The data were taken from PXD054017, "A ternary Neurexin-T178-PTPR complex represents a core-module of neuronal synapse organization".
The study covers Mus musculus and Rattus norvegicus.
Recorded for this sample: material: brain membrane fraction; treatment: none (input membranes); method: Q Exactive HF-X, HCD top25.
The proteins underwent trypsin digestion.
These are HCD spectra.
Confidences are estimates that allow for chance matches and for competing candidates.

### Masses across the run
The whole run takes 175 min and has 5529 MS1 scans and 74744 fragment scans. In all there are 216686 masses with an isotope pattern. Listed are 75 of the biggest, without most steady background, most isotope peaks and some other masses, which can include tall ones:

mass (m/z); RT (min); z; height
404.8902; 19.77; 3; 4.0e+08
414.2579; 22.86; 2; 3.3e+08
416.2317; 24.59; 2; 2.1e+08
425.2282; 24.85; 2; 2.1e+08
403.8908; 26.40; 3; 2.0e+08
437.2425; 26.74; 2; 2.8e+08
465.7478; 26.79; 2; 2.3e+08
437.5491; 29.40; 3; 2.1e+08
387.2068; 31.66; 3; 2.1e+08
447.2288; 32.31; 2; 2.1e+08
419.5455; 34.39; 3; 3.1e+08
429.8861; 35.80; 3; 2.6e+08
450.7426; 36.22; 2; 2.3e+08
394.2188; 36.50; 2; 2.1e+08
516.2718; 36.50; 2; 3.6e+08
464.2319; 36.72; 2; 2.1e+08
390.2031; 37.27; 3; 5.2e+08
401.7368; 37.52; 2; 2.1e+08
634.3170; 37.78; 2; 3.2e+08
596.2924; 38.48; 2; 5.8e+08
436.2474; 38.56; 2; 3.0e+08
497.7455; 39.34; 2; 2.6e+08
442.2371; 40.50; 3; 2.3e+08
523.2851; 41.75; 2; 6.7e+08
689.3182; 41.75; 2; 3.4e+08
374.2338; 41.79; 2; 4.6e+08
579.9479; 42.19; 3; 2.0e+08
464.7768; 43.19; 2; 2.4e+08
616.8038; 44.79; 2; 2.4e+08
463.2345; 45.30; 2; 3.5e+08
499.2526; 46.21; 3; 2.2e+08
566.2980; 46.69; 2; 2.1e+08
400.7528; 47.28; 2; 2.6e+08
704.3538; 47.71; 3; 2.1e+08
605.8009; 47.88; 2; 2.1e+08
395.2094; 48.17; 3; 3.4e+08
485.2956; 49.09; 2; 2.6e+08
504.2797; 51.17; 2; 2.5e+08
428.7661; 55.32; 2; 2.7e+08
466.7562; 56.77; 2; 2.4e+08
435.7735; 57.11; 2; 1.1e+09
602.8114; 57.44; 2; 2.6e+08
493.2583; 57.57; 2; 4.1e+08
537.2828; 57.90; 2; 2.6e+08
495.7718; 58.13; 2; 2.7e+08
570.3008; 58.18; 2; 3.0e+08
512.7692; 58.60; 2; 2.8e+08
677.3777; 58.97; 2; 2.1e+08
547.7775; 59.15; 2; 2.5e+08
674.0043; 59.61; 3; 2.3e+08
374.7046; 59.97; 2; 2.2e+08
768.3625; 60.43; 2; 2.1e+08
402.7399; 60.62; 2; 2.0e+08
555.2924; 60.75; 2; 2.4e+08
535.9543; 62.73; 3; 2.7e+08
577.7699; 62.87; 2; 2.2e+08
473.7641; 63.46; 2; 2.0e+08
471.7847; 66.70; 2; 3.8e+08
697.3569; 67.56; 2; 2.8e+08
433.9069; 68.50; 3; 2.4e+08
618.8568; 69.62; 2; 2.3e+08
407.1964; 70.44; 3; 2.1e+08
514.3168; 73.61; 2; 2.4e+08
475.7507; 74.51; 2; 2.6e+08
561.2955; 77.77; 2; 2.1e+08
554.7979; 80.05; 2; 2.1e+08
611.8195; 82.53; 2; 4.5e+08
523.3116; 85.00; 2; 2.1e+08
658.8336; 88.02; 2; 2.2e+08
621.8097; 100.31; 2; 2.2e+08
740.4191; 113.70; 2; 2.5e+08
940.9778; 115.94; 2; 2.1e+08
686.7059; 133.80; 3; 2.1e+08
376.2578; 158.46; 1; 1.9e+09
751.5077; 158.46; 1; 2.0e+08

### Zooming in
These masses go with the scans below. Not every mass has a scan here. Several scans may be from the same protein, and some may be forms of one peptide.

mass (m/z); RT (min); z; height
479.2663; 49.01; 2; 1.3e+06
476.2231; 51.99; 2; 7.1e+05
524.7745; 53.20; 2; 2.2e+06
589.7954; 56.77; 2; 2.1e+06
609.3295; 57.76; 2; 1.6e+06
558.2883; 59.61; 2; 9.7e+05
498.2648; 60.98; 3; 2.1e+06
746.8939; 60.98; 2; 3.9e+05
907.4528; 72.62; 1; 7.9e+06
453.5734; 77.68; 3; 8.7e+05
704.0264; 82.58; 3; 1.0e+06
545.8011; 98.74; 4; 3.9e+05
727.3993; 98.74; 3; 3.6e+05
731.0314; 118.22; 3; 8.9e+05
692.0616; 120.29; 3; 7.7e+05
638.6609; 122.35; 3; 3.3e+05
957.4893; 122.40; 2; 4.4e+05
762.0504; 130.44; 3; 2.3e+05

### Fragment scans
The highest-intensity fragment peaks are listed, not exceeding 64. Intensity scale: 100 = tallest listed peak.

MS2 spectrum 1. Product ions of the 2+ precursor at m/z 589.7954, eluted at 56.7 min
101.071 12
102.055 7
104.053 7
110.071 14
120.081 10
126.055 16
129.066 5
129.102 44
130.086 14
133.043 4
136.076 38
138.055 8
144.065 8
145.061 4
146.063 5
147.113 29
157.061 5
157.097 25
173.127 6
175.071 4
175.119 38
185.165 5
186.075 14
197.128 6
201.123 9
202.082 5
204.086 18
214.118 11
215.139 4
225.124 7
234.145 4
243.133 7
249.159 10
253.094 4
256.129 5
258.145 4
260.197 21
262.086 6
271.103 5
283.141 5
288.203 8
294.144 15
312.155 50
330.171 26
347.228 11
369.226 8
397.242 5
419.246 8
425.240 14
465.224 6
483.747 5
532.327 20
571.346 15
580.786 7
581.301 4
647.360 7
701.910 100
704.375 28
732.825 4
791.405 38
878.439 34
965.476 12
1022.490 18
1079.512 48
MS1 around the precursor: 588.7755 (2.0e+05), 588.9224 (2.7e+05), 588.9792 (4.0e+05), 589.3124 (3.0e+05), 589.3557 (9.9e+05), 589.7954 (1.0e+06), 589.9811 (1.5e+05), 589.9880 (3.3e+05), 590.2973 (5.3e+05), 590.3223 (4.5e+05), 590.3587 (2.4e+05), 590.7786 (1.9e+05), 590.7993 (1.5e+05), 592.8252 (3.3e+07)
Fragment matches: 104.053 immonium M, 129.102 a2, 157.097 b2, 175.119 y1, 202.082 internal GGS, 214.118 b3, 283.141 b4-H2O, 288.203 y2, 419.246 y3, 532.327 y4, 580.786 precursor-H2O 2+, 647.360 y5, 704.375 y6, 791.405 y7, 878.439 y8, 965.476 y9, 1022.490 y10, 1079.512 y11
Top candidate: VGGSSSGDLMIR, probability 0.99

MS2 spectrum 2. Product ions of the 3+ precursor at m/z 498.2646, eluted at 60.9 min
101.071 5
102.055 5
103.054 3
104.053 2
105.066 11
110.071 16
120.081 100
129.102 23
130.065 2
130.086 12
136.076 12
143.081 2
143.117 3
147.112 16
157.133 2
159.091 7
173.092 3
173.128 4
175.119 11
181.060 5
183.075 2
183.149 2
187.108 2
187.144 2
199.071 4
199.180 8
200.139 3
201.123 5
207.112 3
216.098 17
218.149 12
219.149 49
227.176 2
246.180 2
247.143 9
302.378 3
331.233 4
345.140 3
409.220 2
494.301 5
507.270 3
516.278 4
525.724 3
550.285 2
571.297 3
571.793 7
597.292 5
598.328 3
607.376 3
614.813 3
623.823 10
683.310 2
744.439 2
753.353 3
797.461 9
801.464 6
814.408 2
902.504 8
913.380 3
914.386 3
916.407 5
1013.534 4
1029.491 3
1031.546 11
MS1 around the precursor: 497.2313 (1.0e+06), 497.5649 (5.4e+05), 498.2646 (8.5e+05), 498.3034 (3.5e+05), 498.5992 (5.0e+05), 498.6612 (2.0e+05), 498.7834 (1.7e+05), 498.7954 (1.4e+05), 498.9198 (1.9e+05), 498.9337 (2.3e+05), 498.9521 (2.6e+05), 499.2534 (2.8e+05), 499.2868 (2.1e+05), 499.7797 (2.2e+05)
Fragment matches: 101.071 immonium Q, 102.055 immonium E, 110.071 immonium H, 120.081 immonium F, 129.102 y1-H2O, 130.086 y1-NH3, 136.076 immonium Y, 147.112 y1, 187.108 internal VS, 200.139 y2-H2O, 201.123 y2-NH3, 216.098 internal SQ, 218.149 y2, 219.149 a2, 247.143 b2, 331.233 y3, 345.140 internal SQE, 409.220 internal TGHL, 494.301 y4, 507.270 y9-H2O 2+, 516.278 y9 2+, 571.297 y10-H2O 2+, 571.793 y10-NH3 2+, 607.376 y5, 614.813 y11-H2O 2+, 623.823 y11 2+, 744.439 y6, 801.464 y7, 902.504 y8, 1013.534 y9-H2O, 1031.546 y9
Top candidate: FVSQETGHLYIAK, probability 0.99

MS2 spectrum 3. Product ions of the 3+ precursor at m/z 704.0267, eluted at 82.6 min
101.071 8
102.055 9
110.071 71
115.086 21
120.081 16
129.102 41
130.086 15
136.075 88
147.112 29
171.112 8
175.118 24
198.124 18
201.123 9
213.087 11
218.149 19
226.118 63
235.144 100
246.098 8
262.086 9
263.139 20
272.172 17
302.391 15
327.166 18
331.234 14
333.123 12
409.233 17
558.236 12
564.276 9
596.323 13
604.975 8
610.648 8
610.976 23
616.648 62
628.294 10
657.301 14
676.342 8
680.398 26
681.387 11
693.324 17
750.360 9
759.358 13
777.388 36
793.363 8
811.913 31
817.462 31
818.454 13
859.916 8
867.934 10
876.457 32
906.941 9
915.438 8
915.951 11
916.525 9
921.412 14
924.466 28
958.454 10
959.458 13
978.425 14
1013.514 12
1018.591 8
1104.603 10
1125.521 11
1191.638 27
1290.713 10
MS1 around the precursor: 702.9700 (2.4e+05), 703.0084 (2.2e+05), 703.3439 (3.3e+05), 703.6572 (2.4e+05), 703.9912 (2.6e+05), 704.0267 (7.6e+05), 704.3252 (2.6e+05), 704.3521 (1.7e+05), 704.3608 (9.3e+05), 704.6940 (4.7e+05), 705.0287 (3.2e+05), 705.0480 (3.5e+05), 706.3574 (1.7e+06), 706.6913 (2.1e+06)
Fragment matches: 101.071 immonium Q, 110.071 immonium H, 129.102 y1-H2O, 130.086 y1-NH3, 136.075 immonium Y, 147.112 y1, 171.112 internal AV, 198.124 internal PQ-CO, 201.123 y2-NH3, 218.149 y2, 226.118 internal PQ, 235.144 a2, 262.086 internal TC(+57.02), 263.139 b2, 327.166 internal PQT, 331.234 y3, 333.123 internal TC(+57.02)A, 409.233 y7 2+, 558.236 internal PQTC(+57.02)A, 596.323 y11 2+, 616.648 y17 3+, 657.301 internal PQTC(+57.02)AV, 680.398 y6, 750.360 b14-H2O 2+, 759.358 b14 2+, 811.913 y15 2+, 817.462 y7, 818.454 y7 isotope, 915.951 y17-NH3 2+, 916.525 y8, 924.466 y17 2+, 1104.603 y10, 1191.638 y11, 1290.713 y12
Top candidate: YVPQTC(+57.02)AVSSTVHSYVLAK, probability 0.99

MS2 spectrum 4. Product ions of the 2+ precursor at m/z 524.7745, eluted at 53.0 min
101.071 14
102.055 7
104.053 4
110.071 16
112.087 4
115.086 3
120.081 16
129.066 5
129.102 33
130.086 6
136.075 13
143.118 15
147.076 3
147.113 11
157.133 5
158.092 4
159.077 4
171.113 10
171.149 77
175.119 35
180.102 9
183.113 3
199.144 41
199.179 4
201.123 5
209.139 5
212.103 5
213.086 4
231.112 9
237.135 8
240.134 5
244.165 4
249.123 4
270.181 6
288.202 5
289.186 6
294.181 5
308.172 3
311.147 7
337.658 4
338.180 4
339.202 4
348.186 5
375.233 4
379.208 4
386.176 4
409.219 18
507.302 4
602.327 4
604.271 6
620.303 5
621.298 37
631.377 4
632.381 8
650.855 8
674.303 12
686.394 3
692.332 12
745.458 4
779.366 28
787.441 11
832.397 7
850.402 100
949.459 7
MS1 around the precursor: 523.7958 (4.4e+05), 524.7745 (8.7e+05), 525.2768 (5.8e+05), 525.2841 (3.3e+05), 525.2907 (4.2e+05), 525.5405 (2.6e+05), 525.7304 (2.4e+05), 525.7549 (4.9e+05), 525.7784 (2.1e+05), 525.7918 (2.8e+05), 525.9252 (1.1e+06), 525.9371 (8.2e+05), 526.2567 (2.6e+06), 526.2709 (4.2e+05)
Fragment matches: 112.087 immonium R-NH3, 120.081 immonium F, 143.118 internal VA-CO, 158.092 y1-NH3, 159.077 internal AS, 171.113 internal VA, 171.149 a2, 175.119 y1, 199.144 b2, 213.086 internal PD, 270.181 b3, 311.147 y5 2+, 339.202 b4-H2O, 409.219 y3, 604.271 y5-NH3, 621.298 y5, 692.332 y6, 779.366 y7, 832.397 y8-H2O, 850.402 y8, 949.459 y9
Top candidate: VVASAPDFSR, probability 0.99

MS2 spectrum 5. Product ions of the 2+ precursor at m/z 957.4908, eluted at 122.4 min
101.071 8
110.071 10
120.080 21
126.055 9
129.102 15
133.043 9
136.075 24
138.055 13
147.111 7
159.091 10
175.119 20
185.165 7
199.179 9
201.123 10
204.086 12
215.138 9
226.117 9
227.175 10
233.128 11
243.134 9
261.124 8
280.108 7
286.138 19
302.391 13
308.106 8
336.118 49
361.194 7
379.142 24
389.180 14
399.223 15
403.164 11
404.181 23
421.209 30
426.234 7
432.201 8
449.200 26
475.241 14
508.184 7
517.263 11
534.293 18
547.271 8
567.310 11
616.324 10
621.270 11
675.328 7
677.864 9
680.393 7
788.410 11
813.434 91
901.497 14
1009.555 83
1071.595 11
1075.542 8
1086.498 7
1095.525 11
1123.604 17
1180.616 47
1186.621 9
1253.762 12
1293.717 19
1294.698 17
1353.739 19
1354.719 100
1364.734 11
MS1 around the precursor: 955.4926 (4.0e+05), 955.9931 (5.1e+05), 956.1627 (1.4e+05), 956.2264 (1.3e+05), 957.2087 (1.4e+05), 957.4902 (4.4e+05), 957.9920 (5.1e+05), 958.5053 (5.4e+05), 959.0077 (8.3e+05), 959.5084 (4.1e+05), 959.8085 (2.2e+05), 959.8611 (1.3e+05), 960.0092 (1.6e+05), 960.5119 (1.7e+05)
Fragment matches: 101.071 immonium Q, 120.080 immonium F, 133.043 immonium C(cam), 159.091 immonium W, 175.119 y1, 215.138 a2, 243.134 b2, 361.194 y2, 379.142 internal C(+57.02)FA, 403.164 b3, 475.241 y3, 508.184 internal EC(+57.02)FA, 621.270 b5, 813.434 y6, 1009.555 y8, 1123.604 y9, 1180.616 y10, 1293.717 y11, 1364.734 y12
Top candidate: LEC(+57.02)FALGNPVPQINWR, probability 0.99

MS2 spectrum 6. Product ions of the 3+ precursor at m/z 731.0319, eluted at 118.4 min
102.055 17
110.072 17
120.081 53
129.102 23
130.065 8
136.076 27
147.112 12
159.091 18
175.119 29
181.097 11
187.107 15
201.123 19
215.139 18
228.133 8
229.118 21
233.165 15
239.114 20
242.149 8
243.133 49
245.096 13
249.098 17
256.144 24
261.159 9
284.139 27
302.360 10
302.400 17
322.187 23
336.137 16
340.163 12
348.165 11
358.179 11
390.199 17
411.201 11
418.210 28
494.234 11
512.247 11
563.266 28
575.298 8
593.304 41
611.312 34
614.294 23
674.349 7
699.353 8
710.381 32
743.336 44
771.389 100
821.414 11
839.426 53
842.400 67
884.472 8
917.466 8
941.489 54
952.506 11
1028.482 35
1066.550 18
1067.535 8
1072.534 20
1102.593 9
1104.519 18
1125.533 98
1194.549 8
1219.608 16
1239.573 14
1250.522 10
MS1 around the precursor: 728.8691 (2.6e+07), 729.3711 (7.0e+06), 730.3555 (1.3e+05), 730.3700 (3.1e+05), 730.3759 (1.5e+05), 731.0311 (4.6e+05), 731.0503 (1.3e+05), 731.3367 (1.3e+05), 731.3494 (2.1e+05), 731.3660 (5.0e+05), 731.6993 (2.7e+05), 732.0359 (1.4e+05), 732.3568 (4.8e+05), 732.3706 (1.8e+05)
Fragment matches: 102.055 immonium E, 110.072 immonium H, 120.081 immonium F, 136.076 immonium Y, 159.091 immonium W, 175.119 y1, 201.123 internal TV, 215.139 internal EL-CO, 228.133 internal LN, 229.118 internal VE, 239.114 b2, 243.133 internal EL, 256.144 internal PW-CO, 284.139 internal PW, 322.187 y2, 340.163 b3, 411.201 b4, 494.234 b5-H2O, 512.247 b5, 563.266 y8 2+, 593.304 b6-H2O, 611.312 b6, 614.294 y4, 710.381 b7, 743.336 y5, 821.414 b8-H2O, 839.426 b8, 842.400 y6, 917.466 y15-H2O 2+, 952.506 b9, 1028.482 y7, 1066.550 b10, 1125.533 y8, 1239.573 y9
Top candidate: THTATVVELNPWVEYEFR, probability 0.99

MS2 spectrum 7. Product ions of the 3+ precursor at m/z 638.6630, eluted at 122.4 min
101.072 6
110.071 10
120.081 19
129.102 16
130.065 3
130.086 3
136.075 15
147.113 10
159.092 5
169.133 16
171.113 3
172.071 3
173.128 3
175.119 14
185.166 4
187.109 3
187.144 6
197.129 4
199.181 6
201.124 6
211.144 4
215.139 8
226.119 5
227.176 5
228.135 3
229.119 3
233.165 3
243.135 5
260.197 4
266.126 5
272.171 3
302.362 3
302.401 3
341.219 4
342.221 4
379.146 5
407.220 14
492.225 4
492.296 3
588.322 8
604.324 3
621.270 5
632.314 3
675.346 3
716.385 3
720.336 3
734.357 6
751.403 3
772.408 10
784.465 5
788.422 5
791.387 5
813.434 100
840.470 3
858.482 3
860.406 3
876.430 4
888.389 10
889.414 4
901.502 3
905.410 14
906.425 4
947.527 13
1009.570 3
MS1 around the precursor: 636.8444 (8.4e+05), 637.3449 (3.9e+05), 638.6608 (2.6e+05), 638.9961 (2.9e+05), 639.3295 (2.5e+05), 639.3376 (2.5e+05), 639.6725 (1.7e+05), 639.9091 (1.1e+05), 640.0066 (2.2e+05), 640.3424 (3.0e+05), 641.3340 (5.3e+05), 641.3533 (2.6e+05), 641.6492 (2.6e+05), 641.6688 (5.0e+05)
Same neutral mass as scan 5, in a different charge state and at about the same time. Shared peaks include that scan's b2, b5, y1, y6 and y8.
Fragment matches: 101.072 immonium Q, 120.081 immonium F, 159.092 immonium W, 169.133 internal PV-CO, 171.113 internal LG, 172.071 internal GN, 175.119 y1, 197.129 internal PV, 215.139 a2, 226.119 internal PQ, 228.135 internal IN, 243.135 b2, 379.146 internal C(+57.02)FA, 407.220 y6 2+, 492.225 internal C(+57.02)FAL, 588.322 y4, 621.270 b5, 716.385 y5, 734.357 b6, 791.387 b7, 813.434 y6, 888.389 b8-NH3, 905.410 b8, 906.425 b8 isotope, 1009.570 y8
Top candidate: LEC(+57.02)FALGNPVPQINWR, probability 0.99

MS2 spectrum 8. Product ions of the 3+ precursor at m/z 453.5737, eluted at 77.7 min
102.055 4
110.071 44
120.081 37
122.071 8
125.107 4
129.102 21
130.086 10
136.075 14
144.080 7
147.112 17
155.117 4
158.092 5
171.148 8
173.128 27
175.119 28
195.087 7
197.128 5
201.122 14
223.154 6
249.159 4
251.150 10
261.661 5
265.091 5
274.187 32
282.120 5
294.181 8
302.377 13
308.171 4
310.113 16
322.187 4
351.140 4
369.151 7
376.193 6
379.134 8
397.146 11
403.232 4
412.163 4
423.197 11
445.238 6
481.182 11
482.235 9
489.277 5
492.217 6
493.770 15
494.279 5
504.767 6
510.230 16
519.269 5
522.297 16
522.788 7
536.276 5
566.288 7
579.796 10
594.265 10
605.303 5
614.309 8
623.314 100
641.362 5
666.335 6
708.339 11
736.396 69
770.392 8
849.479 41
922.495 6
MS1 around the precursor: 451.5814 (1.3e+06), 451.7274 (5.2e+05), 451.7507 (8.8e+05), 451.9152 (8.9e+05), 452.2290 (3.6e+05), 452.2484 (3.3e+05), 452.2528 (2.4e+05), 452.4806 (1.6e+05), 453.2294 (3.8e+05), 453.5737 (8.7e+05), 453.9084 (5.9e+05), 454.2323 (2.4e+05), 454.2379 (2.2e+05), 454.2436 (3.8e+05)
Fragment matches: 102.055 immonium E, 110.071 immonium H, 136.075 immonium Y, 158.092 y1-NH3, 173.128 a2, 175.119 y1, 195.087 internal GH, 201.122 b2, 223.154 internal HL-CO, 251.150 internal HL, 274.187 y2, 308.171 internal GHL, 310.113 internal N(+0.98)GH, 397.146 internal SN(+0.98)GH, 403.232 y3, 423.197 internal N(+0.98)GHL, 482.235 a5, 492.217 b5-H2O, 493.770 y8 2+, 494.279 y8 2+ isotope, 510.230 b5, 566.288 y4, 579.796 y10 2+, 605.303 b6-H2O, 614.309 y11-H2O 2+, 623.314 b6, 736.396 b7, 849.479 y7
Top candidate: LSN(+0.98)GHLLGYEVR, probability 0.99

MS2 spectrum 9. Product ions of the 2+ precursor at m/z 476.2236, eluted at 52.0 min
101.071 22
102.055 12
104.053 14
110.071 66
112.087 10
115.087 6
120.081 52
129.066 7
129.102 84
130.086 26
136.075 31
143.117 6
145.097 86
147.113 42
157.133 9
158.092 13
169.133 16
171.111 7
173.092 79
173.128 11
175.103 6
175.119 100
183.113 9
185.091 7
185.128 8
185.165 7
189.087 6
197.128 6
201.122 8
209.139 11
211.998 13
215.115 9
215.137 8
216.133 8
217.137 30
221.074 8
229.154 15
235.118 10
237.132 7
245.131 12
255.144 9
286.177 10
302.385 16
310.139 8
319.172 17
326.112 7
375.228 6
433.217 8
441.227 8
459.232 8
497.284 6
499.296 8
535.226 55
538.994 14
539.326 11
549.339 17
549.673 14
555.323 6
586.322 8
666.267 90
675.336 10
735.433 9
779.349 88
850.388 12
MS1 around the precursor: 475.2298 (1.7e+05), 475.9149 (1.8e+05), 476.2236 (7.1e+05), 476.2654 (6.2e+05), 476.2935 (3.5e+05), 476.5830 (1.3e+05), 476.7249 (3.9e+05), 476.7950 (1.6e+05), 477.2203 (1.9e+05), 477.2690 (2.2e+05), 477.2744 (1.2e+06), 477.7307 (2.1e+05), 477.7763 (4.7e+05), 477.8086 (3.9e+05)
Fragment matches: 104.053 immonium M, 112.087 immonium R-NH3, 145.097 a2, 157.133 internal AL-CO, 158.092 y1-NH3, 173.092 b2, 175.119 y1, 185.128 internal AL, 217.137 internal LM-CO, 245.131 internal LM, 286.177 b3, 535.226 y4, 666.267 y5, 779.349 y6, 850.388 y7
Top candidate: TALMNMDR, probability 0.99

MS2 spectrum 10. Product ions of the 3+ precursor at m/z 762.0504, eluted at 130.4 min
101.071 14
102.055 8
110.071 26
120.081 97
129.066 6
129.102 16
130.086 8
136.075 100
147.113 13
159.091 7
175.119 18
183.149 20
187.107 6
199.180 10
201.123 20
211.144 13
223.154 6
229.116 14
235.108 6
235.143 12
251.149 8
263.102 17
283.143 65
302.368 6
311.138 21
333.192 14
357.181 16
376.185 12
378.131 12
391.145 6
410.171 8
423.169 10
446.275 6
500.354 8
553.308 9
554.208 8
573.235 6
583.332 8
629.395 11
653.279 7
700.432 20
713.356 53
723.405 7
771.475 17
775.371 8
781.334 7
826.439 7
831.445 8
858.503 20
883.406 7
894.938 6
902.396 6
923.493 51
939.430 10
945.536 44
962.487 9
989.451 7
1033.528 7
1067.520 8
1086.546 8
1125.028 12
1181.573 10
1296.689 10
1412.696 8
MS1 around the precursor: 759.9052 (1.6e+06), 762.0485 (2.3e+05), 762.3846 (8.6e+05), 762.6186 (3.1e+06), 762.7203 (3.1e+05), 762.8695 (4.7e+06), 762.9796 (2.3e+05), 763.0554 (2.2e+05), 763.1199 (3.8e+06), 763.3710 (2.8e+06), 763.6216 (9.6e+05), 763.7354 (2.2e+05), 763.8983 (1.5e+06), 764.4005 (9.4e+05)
Fragment matches: 101.071 immonium Q, 102.055 immonium E, 136.075 immonium Y, 175.119 y1, 235.143 a2, 391.145 internal VC(+57.02)M, 423.169 b3, 500.354 y4, 554.208 b4, 629.395 y5, 653.279 b5, 700.432 y6, 771.475 y7, 781.334 b6, 858.503 y8, 945.536 y9
Top candidate: YVC(+57.02)MVQTGVDSVSSAAELIVR, probability 0.99
Looks chimeric with: YFFDLLDEQAQQHGISDQDTIHIWK, 4+, precursor 762.62. Ions: 147.113 y1, 311.138 b2, 333.192 y2, 446.275 y3, 573.235 b4, 583.332 y4, 1412.696 y12

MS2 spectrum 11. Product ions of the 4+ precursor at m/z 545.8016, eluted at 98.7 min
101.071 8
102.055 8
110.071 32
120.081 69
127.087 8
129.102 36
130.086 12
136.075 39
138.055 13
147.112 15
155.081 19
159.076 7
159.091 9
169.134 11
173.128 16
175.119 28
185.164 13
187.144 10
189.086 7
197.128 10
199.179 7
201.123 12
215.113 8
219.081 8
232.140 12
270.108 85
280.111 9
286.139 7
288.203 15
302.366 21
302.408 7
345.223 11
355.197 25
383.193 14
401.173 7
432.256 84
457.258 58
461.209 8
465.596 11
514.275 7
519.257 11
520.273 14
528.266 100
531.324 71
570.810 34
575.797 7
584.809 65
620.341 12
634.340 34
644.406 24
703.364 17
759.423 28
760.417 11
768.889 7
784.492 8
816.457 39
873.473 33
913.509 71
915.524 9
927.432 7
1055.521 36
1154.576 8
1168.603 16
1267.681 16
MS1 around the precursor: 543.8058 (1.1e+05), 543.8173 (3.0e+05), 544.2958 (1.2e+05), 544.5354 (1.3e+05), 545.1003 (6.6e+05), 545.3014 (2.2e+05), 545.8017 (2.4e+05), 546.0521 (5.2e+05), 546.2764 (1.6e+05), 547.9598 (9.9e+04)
Fragment matches: 127.087 internal PG-CO, 155.081 internal PG, 159.076 internal AS, 159.091 immonium W, 169.134 internal PV-CO, 173.128 internal SI-CO, 175.119 y1, 197.128 internal PV, 201.123 internal SI, 215.113 y2-NH3, 232.140 y2, 270.108 internal PGD, 286.139 internal GDI, 345.223 y3, 355.197 internal PVAS, 383.193 internal PGDI, 432.256 y4, 457.258 y9 2+, 519.257 b9-H2O 2+, 528.266 b9 2+, 531.324 y5, 575.797 b10-H2O 2+, 584.809 b10 2+, 634.340 b11 2+, 644.406 y6, 768.889 b14 2+, 816.457 y8, 913.509 y9, 1055.521 b9, 1168.603 b10, 1267.681 b11
Top candidate: KWRPVASDDIVPGDIVSIGR, probability 0.99

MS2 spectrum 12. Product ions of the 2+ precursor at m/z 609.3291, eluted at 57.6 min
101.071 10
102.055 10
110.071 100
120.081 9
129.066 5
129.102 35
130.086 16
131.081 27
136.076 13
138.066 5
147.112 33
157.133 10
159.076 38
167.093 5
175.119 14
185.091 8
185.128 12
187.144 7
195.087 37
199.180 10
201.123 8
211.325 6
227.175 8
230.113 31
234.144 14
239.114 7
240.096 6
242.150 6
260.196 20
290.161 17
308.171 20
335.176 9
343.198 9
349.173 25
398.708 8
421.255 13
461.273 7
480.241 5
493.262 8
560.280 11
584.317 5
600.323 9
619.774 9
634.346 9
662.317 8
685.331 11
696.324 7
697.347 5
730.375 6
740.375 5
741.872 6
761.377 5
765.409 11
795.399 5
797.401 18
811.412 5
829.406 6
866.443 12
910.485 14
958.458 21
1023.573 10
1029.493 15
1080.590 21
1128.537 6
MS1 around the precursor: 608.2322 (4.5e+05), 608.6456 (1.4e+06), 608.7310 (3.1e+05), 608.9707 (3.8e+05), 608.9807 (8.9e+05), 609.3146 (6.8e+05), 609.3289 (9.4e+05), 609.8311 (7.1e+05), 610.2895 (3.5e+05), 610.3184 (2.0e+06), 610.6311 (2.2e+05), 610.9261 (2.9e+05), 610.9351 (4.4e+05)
Fragment matches: 102.055 immonium E, 110.071 immonium H, 129.102 y1-H2O, 130.086 y1-NH3, 136.076 immonium Y, 147.112 y1, 167.093 a2, 195.087 b2, 199.180 internal LI-CO, 227.175 internal LI, 260.196 y2, 290.161 b3-H2O, 308.171 b3, 421.255 b4, 584.317 b5, 600.323 precursor-H2O 2+, 740.375 b7-H2O, 797.401 y7, 811.412 b8-H2O, 910.485 y8, 958.458 b9, 1023.573 y9, 1080.590 y10
Top candidate: HGLIYSSAELK, probability 0.99
Looks chimeric with: SAALLLQNDHNADVQSK, 3+, precursor 608.65. Ions: 159.076 b2, 230.113 b3, 234.144 y2, 343.198 b4, 461.273 y4, 761.377 y7

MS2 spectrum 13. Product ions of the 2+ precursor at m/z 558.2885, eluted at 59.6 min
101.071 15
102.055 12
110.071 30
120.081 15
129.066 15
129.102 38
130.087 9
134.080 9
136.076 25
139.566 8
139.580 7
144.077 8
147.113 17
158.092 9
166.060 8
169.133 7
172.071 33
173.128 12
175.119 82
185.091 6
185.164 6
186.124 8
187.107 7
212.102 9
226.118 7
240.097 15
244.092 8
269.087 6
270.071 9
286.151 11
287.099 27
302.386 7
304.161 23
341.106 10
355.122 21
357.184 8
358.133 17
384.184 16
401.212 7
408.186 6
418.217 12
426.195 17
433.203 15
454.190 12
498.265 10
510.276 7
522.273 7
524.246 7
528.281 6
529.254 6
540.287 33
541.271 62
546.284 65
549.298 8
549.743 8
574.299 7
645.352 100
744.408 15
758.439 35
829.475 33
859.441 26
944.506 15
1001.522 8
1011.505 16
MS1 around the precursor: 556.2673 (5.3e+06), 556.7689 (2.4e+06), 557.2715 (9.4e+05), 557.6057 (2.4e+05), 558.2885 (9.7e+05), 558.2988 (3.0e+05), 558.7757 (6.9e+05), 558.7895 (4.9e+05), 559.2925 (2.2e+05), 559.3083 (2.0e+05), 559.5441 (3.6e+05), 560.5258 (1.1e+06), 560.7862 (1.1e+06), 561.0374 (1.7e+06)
Fragment matches: 102.055 immonium E, 144.077 a2, 158.092 y1-NH3, 172.071 b2, 175.119 y1, 244.092 internal GDA, 269.087 b3-H2O, 270.071 b3-NH3, 286.151 y2-H2O, 287.099 b3, 304.161 y2, 341.106 b4-NH3, 358.133 b4, 433.203 y3, 454.190 b5-NH3, 528.281 y4-H2O, 529.254 y4-NH3, 546.284 y4, 645.352 y5, 758.439 y6, 829.475 y7, 944.506 y8, 1001.522 y9
Top candidate: NGDALVLEER, probability 0.99

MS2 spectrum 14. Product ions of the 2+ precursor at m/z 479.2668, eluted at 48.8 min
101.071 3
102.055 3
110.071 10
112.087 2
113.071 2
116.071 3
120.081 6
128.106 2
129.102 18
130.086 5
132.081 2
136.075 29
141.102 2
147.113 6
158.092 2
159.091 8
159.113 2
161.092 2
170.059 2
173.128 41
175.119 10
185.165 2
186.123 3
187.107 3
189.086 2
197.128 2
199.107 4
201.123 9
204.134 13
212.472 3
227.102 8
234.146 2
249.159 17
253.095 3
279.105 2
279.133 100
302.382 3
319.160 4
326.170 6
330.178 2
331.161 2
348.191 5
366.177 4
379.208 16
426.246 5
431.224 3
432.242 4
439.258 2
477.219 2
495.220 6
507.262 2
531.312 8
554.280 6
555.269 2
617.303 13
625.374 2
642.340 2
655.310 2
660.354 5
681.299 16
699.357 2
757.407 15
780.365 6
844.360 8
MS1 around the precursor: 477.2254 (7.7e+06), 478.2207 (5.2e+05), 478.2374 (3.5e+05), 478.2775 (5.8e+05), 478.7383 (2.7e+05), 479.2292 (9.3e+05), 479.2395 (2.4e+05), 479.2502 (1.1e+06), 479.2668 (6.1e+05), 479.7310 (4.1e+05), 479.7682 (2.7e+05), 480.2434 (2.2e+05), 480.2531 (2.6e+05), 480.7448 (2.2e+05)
Fragment matches: 102.055 immonium E, 129.102 y1-H2O, 130.086 y1-NH3, 147.113 y1, 173.128 a2, 186.123 y2-H2O, 187.107 y2-NH3, 201.123 b2, 204.134 y2, 319.160 y3, 326.170 internal VPE, 379.208 y7 2+, 432.242 y4, 439.258 internal PEVI, 531.312 y5, 554.280 internal PEVID, 642.340 y6-H2O, 660.354 y6, 757.407 y7
Top candidate: TVPEVIDGK, probability 0.99

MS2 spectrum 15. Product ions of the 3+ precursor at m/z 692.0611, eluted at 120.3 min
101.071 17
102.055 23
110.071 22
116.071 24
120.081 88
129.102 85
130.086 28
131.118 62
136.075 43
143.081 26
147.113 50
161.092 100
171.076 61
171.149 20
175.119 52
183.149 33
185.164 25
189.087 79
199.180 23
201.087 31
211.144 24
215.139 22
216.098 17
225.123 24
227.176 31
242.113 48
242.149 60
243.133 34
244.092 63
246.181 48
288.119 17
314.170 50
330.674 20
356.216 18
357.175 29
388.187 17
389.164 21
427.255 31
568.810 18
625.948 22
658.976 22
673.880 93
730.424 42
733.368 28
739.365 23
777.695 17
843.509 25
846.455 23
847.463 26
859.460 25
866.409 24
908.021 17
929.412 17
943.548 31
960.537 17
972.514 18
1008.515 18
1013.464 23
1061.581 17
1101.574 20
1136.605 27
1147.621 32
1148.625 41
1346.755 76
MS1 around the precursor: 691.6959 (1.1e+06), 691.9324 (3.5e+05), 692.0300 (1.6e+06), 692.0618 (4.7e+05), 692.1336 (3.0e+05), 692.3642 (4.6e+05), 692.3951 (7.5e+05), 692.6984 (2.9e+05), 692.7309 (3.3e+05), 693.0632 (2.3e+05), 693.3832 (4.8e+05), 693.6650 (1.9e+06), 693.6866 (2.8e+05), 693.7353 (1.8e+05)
Fragment matches: 102.055 immonium E, 129.102 y1-H2O, 130.086 y1-NH3, 136.075 immonium Y, 147.113 y1, 161.092 a2, 171.076 b2-H2O, 189.087 b2, 242.113 b3-H2O, 246.181 y2, 288.119 internal SAE, 314.170 internal AEL, 356.216 internal ELL, 389.164 b4, 427.255 internal AELL, 568.810 y9 2+, 673.880 y11 2+, 730.424 y12 2+, 843.509 y14 2+, 908.021 y15 2+, 943.548 y16 2+, 1008.515 y8, 1136.605 y9, 1346.755 y11
Top candidate: TSAELLLPIKEDYIIEVK, probability 0.99

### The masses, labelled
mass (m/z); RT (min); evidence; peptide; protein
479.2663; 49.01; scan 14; TVPEVIDGK; Cntn3
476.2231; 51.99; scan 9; TALMNMDR; Cdh20
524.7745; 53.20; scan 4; VVASAPDFSR; Cntn3
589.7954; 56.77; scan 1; VGGSSSGDLMIR; Cntn3
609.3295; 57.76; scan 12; HGLIYSSAELK; Cntn3
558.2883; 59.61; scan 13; NGDALVLEER; Cntn3
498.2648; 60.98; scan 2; FVSQETGHLYIAK; Cntn3
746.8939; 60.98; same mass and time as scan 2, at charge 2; FVSQETGHLYIAK; Cntn3
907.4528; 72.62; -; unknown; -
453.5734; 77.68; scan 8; LSN(+0.98)GHLLGYEVR; Cntn3
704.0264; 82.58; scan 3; YVPQTC(+57.02)AVSSTVHSYVLAK; Cdh20
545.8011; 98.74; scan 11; KWRPVASDDIVPGDIVSIGR; Atp13a1
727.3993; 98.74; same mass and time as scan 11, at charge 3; KWRPVASDDIVPGDIVSIGR; Atp13a1
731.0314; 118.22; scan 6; THTATVVELNPWVEYEFR; Cntn3
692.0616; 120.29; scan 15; TSAELLLPIKEDYIIEVK; Cntn3
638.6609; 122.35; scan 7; LEC(+57.02)FALGNPVPQINWR; Cntn3
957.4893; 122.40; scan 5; LEC(+57.02)FALGNPVPQINWR; Cntn3
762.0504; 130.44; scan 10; YVC(+57.02)MVQTGVDSVSSAAELIVR; Cntn3

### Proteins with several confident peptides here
- Scans 1, 2, 4, 5, 6, 7, 8, 10, 12, 13, 14 and 15: 11 peptides of Contactin-3 (Cntn3, Q07409). These scans cover residues 173-185, 247-262, 354-363, 392-412, 554-565, 575-595, 648-674, 830-841 and 958-975 of its 1028 residues.
- Scans 3 and 9: 2 peptides of Cadherin-20 (Cdh20, Q9Z0M3). These scans cover residues 225-232 and 711-729 of its 801 residues.